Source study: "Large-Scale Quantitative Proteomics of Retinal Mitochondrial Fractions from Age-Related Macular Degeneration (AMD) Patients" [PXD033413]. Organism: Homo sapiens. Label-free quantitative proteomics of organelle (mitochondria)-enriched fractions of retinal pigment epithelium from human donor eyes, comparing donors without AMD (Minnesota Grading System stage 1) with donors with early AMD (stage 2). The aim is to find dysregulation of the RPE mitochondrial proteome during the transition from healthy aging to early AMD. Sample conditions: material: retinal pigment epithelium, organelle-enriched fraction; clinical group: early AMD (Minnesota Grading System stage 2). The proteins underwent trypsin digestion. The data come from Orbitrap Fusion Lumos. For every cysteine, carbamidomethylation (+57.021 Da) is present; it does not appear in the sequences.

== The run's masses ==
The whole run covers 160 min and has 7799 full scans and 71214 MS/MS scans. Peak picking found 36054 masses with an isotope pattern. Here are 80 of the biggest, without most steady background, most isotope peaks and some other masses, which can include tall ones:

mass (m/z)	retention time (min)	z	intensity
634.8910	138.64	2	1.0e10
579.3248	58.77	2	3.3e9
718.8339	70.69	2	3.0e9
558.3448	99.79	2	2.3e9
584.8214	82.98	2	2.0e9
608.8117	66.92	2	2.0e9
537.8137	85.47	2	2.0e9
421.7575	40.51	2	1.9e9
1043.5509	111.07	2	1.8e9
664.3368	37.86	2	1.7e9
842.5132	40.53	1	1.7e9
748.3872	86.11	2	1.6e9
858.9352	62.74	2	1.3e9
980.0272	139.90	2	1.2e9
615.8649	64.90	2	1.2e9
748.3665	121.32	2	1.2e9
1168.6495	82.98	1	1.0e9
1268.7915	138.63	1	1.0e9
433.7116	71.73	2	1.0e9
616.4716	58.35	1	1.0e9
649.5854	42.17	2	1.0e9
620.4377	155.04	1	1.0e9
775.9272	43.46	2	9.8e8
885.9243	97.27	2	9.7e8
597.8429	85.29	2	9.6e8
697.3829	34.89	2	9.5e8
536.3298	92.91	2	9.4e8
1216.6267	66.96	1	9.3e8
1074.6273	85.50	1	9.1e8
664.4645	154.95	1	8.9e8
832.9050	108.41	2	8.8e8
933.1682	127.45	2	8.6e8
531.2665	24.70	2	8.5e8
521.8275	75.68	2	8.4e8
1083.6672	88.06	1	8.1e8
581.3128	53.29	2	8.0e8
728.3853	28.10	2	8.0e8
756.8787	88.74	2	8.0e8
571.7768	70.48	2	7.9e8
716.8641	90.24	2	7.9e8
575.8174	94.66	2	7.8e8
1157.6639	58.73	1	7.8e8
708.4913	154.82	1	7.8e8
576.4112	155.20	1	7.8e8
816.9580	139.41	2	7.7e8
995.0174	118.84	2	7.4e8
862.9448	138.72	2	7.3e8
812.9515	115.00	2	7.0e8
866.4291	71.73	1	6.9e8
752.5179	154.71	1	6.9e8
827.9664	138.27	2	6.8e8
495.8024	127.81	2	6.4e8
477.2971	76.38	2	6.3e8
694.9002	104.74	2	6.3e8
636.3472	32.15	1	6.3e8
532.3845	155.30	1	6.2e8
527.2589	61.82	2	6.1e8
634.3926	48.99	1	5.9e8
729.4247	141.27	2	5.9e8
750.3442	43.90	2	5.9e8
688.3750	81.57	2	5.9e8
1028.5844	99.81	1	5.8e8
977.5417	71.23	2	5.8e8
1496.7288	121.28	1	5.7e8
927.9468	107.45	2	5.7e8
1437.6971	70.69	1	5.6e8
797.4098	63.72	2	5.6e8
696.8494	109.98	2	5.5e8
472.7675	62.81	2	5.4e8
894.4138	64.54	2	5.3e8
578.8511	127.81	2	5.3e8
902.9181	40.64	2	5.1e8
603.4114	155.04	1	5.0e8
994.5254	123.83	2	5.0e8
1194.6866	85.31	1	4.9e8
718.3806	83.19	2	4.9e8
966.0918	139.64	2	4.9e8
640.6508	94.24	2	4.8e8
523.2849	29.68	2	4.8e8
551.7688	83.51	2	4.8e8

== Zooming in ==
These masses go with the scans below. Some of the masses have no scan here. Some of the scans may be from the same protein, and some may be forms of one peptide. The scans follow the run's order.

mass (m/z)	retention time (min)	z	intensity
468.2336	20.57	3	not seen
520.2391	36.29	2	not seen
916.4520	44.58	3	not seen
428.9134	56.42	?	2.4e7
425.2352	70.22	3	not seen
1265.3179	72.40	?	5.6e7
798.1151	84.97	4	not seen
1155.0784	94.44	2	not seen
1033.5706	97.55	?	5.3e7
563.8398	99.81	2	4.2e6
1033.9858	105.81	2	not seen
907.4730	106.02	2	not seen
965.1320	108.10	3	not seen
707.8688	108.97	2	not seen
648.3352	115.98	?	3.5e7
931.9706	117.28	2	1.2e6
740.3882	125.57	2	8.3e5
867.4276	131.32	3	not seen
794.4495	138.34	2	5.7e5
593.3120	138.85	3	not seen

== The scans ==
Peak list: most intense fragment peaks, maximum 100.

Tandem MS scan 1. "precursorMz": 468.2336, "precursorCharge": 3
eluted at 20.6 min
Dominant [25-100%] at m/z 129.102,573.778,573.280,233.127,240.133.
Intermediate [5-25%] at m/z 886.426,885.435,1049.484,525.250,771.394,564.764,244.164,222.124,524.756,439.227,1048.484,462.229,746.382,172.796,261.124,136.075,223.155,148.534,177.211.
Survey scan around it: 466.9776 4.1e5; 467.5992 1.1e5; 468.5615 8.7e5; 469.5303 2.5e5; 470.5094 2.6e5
Peptide candidates: {"EKPYNGGRPCPK": "strong"}
From: Thrombospondin type-1 domain-containing protein 7A (THSD7A, Q9UPZ6) (or a close relative)
Annotation: 129.102 is y1-18, 573.778 is y10^2+i, 573.280 is y10^2, 240.133 is b2-18, 885.435 is y8, 771.394 is y7, 564.764 is y10-17^2, 244.164 is y2, 524.756 is y9^2, 1048.484 is y9, 462.229 is parent-18^3, 136.075 is immonium Y

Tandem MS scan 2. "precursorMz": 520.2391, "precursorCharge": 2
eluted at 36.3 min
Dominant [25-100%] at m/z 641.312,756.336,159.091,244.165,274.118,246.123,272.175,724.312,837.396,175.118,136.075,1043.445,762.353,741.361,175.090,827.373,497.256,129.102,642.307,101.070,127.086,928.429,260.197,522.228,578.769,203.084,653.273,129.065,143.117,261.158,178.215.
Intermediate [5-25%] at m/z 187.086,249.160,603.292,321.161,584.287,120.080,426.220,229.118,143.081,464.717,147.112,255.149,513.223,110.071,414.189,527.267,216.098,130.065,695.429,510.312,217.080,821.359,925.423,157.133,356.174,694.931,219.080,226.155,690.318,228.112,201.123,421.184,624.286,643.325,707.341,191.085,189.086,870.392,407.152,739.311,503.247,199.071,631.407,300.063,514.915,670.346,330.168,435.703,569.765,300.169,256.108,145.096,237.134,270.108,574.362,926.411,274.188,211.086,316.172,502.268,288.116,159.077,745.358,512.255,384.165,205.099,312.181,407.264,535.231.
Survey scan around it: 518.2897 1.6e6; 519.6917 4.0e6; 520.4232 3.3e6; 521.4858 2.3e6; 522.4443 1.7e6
Peptide candidates: {"AMLATMCGGK": "strong"}
From: Dystrobrevin beta (DTNB, O60941)
Annotation: 724.312 is y7, 837.396 is y8, 175.090 is a2, 129.102 is y1-18, 203.084 is b2, 653.273 is y6, 261.158 is y3, 147.112 is y1, 421.184 is y4, 316.172 is b3
Apparently also in the isolation window: GASWIDTADGSANHR (3+), giving 129.065 is b2, 175.118 is y1, 216.098 is b3, 426.220 is y3, 497.256 is y4, 584.287 is y5, 641.312 is y6, 756.336 is y7, 827.373 is y8, 1043.445 is y10

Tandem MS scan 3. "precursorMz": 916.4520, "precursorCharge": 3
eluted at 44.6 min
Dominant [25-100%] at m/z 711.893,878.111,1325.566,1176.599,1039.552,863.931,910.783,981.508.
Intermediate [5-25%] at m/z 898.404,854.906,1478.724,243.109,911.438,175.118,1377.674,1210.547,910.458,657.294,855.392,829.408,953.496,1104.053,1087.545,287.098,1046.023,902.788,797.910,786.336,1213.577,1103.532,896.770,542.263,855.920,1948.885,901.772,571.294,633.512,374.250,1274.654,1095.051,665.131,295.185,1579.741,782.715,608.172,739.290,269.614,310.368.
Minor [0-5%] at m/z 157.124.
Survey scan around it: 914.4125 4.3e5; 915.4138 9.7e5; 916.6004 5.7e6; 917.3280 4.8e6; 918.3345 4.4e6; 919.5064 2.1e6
Peptide candidates: {"DGGGVRDEGPAAAGDGLGRPLGPTPSQSR": "strong"}
From: Solute carrier family 12 member 2 (SLC12A2, P55011)
Annotation: 711.893 is y14^2, 878.111 is y28^3, 1325.566 is b15, 1039.552 is y10, 910.783 is parent-17^3, 981.508 is y21^2, 854.906 is b19^2, 175.118 is y1, 1210.547 is b14, 910.458 is parent-18^3, 657.294 is b7, 829.408 is y8, 1087.545 is b24^2, 287.098 is b4, 1046.023 is y22^2, 797.910 is y16^2, 786.336 is b8, 1103.532 is y23^2, 542.263 is b6, 1095.051 is y23-17^2

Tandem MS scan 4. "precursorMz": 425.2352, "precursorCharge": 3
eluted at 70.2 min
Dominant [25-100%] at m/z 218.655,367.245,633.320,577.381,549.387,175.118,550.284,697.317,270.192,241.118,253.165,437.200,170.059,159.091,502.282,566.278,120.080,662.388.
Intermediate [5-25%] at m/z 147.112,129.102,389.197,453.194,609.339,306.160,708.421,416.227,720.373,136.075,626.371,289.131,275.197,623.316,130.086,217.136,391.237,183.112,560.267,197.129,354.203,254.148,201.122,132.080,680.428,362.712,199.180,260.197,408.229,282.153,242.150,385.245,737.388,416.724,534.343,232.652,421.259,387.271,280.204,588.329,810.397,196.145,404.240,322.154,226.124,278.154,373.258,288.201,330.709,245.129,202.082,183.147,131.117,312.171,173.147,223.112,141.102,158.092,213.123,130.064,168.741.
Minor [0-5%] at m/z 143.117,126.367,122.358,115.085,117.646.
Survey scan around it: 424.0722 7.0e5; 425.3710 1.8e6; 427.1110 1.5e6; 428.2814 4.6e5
Peptide candidates: {"LRPPIMIM[Oxidation]MR": "moderate", "LRPPIM[Oxidation]IMMR": "very weak", "LRPPIMIMM[Oxidation]R": "very weak"}
From: Lanosterol 14-alpha demethylase (CYP51A1, Q16850)
Annotation, assuming the first: 367.245 is b3, 633.320 is y5-64, 577.381 is b5, 549.387 is a5, 175.118 is y1, 697.317 is y5, 270.192 is b2, 253.165 is b2-17, 502.282 is y4-64, 566.278 is y4, 389.197 is y3-64, 453.194 is y3, 306.160 is y2, 708.421 is b6, 289.131 is y2-17, 680.428 is a6, 232.652 is b4^2, 810.397 is y6, 158.092 is y1-17

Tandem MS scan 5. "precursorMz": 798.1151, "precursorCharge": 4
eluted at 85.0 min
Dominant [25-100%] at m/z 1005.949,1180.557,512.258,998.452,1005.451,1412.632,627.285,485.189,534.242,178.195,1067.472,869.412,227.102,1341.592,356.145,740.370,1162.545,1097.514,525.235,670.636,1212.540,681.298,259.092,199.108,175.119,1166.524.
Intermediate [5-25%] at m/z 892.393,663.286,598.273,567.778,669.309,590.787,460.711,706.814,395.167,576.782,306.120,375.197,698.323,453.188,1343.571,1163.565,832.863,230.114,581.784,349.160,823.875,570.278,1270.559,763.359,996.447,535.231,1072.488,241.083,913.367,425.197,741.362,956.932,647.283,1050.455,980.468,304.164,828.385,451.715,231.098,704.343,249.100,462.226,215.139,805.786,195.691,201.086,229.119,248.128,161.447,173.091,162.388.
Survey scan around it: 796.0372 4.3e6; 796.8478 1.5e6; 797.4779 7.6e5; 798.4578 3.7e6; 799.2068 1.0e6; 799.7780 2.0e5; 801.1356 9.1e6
Peptide candidates: {"EAGHGTQKEEIPEEELAEDVEEIDHAER": "very strong"}
From: Plasma membrane calcium-transporting ATPase 1 (ATP2B1, P20020)
Annotation: 1005.949 is y17^2+i, 1180.557 is b11, 512.258 is y4, 998.452 is y8, 1005.451 is y17^2, 1412.632 is y12, 627.285 is y5, 485.189 is int(PEEE), 534.242 is b10^2, 1067.472 is b10, 869.412 is y7, 227.102 is int(PE), 1341.592 is y11, 356.145 is int(PEE), 740.370 is y6, 1162.545 is b11-18, 1097.514 is y9, 525.235 is b10-18^2, 670.636 is y17^3, 1212.540 is y10, 681.298 is b7, 259.092 is int(EE), 199.108 is int(PE-28), 175.119 is y1, 892.393 is y15^2, 663.286 is b7-18, 598.273 is y10-17^2, 669.309 is int(PEEELA), 590.787 is b11^2, 460.711 is b9-18^2, 706.814 is y12^2, 395.167 is b4, 375.197 is y3, 698.323 is b19^3, 832.863 is b15^2, 230.114 is a3, 581.784 is b11-18^2, 823.875 is b15-18^2, 763.359 is y13^2, 996.447 is y17-18^2, 535.231 is b6-18, 241.083 is int(EE-18), 956.932 is y16^2, 1050.455 is b10-17, 304.164 is y2, 231.098 is int(EE-28), 201.086 is b2, 229.119 is int(VE), 173.091 is a2

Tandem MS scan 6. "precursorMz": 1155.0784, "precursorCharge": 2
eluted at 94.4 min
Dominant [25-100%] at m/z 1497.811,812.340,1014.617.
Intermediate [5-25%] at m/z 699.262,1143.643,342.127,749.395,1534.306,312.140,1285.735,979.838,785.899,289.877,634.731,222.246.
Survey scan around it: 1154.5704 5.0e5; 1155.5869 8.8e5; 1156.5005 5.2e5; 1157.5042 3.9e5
Peptide candidates: {"[Gln->pyro-Glu]-QTEEGGNLPDAAEPDIISTIKK": "strong"}
From: Transient receptor potential cation channel subfamily M member 7 (TRPM7, Q96QT4)
Annotation: 1497.811 is y14, 812.340 is b8, 1014.617 is y9, 699.262 is b7, 342.127 is b3, 1285.735 is y12

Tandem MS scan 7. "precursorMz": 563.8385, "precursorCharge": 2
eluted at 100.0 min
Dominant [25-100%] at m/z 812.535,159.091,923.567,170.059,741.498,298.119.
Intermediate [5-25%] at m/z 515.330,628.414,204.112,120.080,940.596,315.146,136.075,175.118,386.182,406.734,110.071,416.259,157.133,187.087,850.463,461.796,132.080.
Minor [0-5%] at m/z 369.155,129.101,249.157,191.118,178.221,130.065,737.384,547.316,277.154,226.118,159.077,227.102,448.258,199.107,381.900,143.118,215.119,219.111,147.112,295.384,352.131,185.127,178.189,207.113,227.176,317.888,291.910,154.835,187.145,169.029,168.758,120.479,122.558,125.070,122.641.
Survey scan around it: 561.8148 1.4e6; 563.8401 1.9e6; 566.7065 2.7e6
Peptide candidates: {"WQALLVQIR": "very strong"}
From: Cytoplasmic dynein 1 heavy chain 1 (DYNC1H1, Q14204)
Annotation: 812.535 is y7, 159.091 is immonium W, 923.567 is y8-17, 741.498 is y6, 298.119 is b2-17, 515.330 is y4, 628.414 is y5, 940.596 is y8, 315.146 is b2, 175.118 is y1, 386.182 is b3, 416.259 is y3, 157.133 is int(AL-28), 369.155 is b3-17, 185.127 is int(AL), 227.176 is int(LL)

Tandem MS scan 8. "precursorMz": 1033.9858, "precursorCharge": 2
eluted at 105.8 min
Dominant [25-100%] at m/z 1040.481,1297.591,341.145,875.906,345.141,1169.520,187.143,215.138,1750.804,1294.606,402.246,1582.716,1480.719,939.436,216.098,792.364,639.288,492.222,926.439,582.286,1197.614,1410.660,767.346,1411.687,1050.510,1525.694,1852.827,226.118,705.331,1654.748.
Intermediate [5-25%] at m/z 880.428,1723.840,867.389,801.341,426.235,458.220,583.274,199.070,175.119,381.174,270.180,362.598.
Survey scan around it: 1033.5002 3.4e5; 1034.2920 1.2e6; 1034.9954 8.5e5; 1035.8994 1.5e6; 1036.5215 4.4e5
Peptide candidates: {"SQELESVDEGLLQFCANK": "very strong"}
From: Rab3 GTPase-activating protein non-catalytic subunit (RAB3GAP2, Q9H2M9)
Annotation: 345.141 is b3, 1169.520 is b11-18, 1294.606 is y11, 1480.719 is y13, 216.098 is b2, 639.288 is y5, 492.222 is y4, 926.439 is y16^2, 1410.660 is b13-18, 767.346 is y6, 880.428 is y7, 458.220 is b4, 199.070 is b2-17
Apparently also in the isolation window: TLTPAGDLQETFSGMDQVR (2+), giving 175.119 is y1, 215.138 is b2, 402.246 is y3, 705.331 is y6, 792.364 is y7, 939.436 is y8, 1040.481 is y9, 1525.694 is y13, 1582.716 is y14, 1750.804 is y16

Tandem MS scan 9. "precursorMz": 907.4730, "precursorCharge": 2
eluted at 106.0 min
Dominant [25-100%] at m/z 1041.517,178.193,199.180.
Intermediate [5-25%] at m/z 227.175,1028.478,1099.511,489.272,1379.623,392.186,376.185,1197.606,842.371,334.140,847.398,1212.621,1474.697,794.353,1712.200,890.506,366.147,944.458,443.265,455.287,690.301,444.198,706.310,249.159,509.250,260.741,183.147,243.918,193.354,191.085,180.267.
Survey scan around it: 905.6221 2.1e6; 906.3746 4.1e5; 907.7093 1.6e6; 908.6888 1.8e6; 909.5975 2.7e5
Peptide candidates: {"LIIDFLASVHNTDNNK": "strong"}
From: Monoacylglycerol lipase ABHD6 (ABHD6, Q9BV23)
Annotation: 199.180 is a2, 227.175 is b2, 1028.478 is y9, 1099.511 is y10, 489.272 is int(IIDF), 376.185 is int(IDF), 842.371 is y7, 1474.697 is y13, 455.287 is b4

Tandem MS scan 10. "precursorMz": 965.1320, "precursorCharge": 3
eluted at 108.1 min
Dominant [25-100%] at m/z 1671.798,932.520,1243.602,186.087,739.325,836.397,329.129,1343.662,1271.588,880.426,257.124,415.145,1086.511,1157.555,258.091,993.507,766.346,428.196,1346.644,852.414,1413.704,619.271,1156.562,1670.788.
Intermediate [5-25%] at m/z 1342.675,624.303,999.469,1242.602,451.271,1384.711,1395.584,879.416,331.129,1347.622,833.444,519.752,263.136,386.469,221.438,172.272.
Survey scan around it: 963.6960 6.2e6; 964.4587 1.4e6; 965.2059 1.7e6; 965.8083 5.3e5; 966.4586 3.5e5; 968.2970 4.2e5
Peptide candidates: {"VHLTPVEGVPDSDYINASFIN[Deamidated]GYQEK": "strong"}
From: Receptor-type tyrosine-protein phosphatase alpha (PTPRA, P18433)
Annotation: 932.520 is b9, 739.325 is y6, 1271.588 is y11, 415.145 is int(PDSD), 1086.511 is y9, 1157.555 is y10, 1346.644 is b13, 852.414 is y7, 624.303 is y5, 999.469 is y8, 451.271 is b4, 833.444 is b8

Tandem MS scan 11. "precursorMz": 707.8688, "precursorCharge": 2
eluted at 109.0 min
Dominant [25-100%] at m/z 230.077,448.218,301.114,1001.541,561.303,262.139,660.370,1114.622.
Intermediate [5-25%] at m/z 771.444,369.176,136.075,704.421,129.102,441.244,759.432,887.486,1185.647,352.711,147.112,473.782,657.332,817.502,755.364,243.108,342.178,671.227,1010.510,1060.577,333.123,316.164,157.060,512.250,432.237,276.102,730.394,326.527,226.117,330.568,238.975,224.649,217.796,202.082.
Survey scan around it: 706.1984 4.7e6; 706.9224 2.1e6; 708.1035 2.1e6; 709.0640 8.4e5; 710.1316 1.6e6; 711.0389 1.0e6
Peptide candidates: {"N[Deamidated]NALNQVVLWDK": "weak", "NN[Deamidated]ALNQVVLWDK": "weak"}
From: Signal peptidase complex subunit 3 (SPCS3, P61009)
Annotation, assuming the first: 230.077 is b2, 448.218 is y3, 301.114 is b3, 1001.541 is y8, 561.303 is y4, 262.139 is y2, 660.370 is y5, 1114.622 is y9, 129.102 is y1-18, 441.244 is int(NQVV), 759.432 is y6, 887.486 is y7, 1185.647 is y10, 147.112 is y1, 755.364 is b7, 243.108 is int(NQ), 342.178 is int(NQV), 202.082 is a2

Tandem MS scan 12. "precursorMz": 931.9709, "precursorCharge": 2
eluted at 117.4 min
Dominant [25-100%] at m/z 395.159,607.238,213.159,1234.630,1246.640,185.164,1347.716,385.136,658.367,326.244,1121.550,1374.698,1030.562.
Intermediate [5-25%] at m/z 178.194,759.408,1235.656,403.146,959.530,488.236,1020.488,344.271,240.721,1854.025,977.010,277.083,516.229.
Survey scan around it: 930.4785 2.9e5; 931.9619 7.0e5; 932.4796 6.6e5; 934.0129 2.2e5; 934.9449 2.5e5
Peptide candidates: {"EASDIILTD[Dehydrated]DNFTSIVK": "very weak", "EASDIILTDD[Dehydrated]NFTSIVK": "very weak", "EASDIILTDDNFT[Dehydrated]SIVK": "very weak"}
From: Plasma membrane calcium-transporting ATPase 1 (ATP2B1, P20020) (or a close relative), if the peptide is right
Annotation, assuming the first: 1234.630 is y11, 1347.716 is y12, 385.136 is b4-18, 1121.550 is y10, 403.146 is b4, 488.236 is a5, 516.229 is b5

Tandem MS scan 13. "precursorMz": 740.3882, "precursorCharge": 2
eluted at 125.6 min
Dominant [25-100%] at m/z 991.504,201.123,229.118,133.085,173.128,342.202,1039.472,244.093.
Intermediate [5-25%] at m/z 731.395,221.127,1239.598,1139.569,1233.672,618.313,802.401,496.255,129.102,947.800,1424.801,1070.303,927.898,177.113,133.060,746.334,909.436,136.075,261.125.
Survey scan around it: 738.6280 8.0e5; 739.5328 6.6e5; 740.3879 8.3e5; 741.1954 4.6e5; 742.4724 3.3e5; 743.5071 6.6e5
Peptide candidates: {"DILFPYIEENVK": "very strong"}
From: Enolase-phosphatase E1 (ENOPH1, Q9UHY7)
Annotation: 991.504 is b8, 201.123 is a2, 229.118 is b2, 342.202 is b3, 244.093 is int(EN), 731.395 is y6, 1233.672 is y10-18, 618.313 is y5, 496.255 is y8^2, 129.102 is y1-18, 746.334 is int(PYIEEN), 136.075 is immonium Y, 261.125 is int(PY)

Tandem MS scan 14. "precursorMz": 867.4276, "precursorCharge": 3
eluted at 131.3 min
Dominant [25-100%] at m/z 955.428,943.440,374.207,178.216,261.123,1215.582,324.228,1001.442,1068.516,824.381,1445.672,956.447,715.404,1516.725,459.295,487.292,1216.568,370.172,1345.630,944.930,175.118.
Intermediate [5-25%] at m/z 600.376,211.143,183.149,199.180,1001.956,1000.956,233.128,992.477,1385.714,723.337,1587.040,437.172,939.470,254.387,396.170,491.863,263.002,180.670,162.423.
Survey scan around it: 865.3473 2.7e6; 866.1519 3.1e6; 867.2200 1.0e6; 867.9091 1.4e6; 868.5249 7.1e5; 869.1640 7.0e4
Peptide candidates: {"YPLIIDPSGQATEFIMNEYKDR": "very strong"}
From: Cytoplasmic dynein 1 heavy chain 1 (DYNC1H1, Q14204)
Annotation: 955.428 is y7, 943.440 is y16^2, 374.207 is b3, 261.123 is b2, 1215.582 is y9, 324.228 is int(PLI), 1068.516 is y8, 824.381 is y6, 1445.672 is y11, 715.404 is b6, 1516.725 is y12, 459.295 is a4, 487.292 is b4, 370.172 is int(PSGQ), 175.118 is y1, 600.376 is b5, 211.143 is int(PL), 183.149 is int(PL-28), 1000.956 is y17^2, 233.128 is a2, 723.337 is y11^2

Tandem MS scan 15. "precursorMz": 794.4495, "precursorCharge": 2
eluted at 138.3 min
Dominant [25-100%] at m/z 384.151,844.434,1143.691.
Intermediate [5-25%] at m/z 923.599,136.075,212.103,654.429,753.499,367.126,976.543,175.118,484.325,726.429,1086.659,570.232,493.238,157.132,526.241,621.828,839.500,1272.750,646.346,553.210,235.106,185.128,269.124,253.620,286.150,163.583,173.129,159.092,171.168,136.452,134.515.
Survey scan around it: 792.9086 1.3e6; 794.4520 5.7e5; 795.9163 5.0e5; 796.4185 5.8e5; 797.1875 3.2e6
Peptide candidates: {"ALMEGYGLVGLPLVR": "very strong"}
From: Isoform 2 of IQ motif and SEC7 domain-containing protein 3 (IQSEC3, Q9UPP2-2) (or a close relative)
Annotation: 1143.691 is y11, 923.599 is y9, 136.075 is immonium Y, 654.429 is y6, 753.499 is y7, 175.118 is y1, 484.325 is y4, 1086.659 is y10, 157.132 is a2, 1272.750 is y12, 185.128 is b2

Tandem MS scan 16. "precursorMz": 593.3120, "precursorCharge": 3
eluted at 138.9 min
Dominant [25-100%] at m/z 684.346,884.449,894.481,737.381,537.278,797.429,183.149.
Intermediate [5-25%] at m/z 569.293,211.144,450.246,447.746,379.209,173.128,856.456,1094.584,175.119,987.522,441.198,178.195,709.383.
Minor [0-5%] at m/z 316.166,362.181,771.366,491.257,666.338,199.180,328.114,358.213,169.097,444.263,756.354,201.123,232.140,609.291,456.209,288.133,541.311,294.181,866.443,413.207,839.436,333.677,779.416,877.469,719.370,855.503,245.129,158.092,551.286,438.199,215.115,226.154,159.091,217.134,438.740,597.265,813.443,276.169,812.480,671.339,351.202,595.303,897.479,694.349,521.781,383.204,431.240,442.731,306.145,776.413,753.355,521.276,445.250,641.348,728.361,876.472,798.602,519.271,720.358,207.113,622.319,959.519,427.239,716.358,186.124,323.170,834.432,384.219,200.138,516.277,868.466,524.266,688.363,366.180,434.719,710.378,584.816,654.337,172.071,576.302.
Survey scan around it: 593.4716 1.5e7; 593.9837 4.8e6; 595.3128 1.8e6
Peptide candidates: {"KPDDLPAFPLFSAFGR": "very strong"}
From: Choline transporter-like protein 2 (SLC44A2, Q8IWA5)
Annotation: 684.346 is y6, 884.449 is b8, 894.481 is y8, 737.381 is b7, 537.278 is y5, 797.429 is y7, 183.149 is int(LP-28), 569.293 is b5, 211.144 is int(LP), 450.246 is y4, 447.746 is y8^2, 379.209 is y3, 856.456 is a8, 1094.584 is b10, 175.119 is y1, 441.198 is int(PDDL), 709.383 is a7, 316.166 is int(PAF), 362.181 is y3-17, 491.257 is b9^2, 666.338 is b6, 328.114 is int(PDD), 358.213 is int(FPL), 169.097 is int(PA), 232.140 is y2, 609.291 is int(PDDLPA), 456.209 is b4, 288.133 is int(FSA-18), 866.443 is b8-18, 333.677 is b6^2, 779.416 is y7-18, 245.129 is int(FP), 158.092 is y1-17, 551.286 is b5-18, 438.199 is b4-18, 215.115 is y2-17, 226.154 is b2, 217.134 is int(FP-28), 438.740 is y8-18^2, 521.781 is y9^2+i, 442.731 is b8^2, 306.145 is int(FSA), 521.276 is y9^2, 876.472 is y8-18, 519.271 is y5-18, 720.358 is b7-17, 323.170 is b3-18, 516.277 is int(PLFSA), 710.378 is y13-18^2

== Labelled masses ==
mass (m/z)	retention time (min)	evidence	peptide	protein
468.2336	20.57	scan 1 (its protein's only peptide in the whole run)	EKPYNGGRPCPK	THSD7A (or a close relative) (rests on one peptide)
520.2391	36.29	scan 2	AMLATMCGGK	DTNB
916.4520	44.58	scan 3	DGGGVRDEGPAAAGDGLGRPLGPTPSQSR	SLC12A2
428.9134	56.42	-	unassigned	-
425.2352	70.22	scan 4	LRPPIMIM[Oxidation]MR (site uncertain)	CYP51A1
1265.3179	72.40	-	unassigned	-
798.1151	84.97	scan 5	EAGHGTQKEEIPEEELAEDVEEIDHAER	ATP2B1
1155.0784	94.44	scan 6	[Gln->pyro-Glu]-QTEEGGNLPDAAEPDIISTIKK	TRPM7
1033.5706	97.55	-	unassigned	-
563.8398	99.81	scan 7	WQALLVQIR	DYNC1H1
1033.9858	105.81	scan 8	SQELESVDEGLLQFCANK	RAB3GAP2
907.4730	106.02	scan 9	LIIDFLASVHNTDNNK	ABHD6
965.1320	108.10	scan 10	VHLTPVEGVPDSDYINASFIN[Deamidated]GYQEK	PTPRA
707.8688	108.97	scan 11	N[Deamidated]NALNQVVLWDK (site uncertain)	SPCS3
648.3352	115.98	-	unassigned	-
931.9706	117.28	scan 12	EASDIILTD[Dehydrated]DNFTSIVK (only a guess)	ATP2B1 (or a close relative), if the peptide is right
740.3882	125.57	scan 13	DILFPYIEENVK	ENOPH1
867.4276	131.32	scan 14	YPLIIDPSGQATEFIMNEYKDR	DYNC1H1
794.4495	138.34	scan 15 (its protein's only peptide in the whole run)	ALMEGYGLVGLPLVR	IQSEC3 (or a close relative) (rests on one peptide)
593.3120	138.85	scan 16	KPDDLPAFPLFSAFGR	SLC44A2

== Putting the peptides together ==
- Scans 7 and 14: 2 peptides of Cytoplasmic dynein 1 heavy chain 1 (DYNC1H1, Q14204). These scans cover residues 1079-1087 and 3586-3607 of its 4646 residues.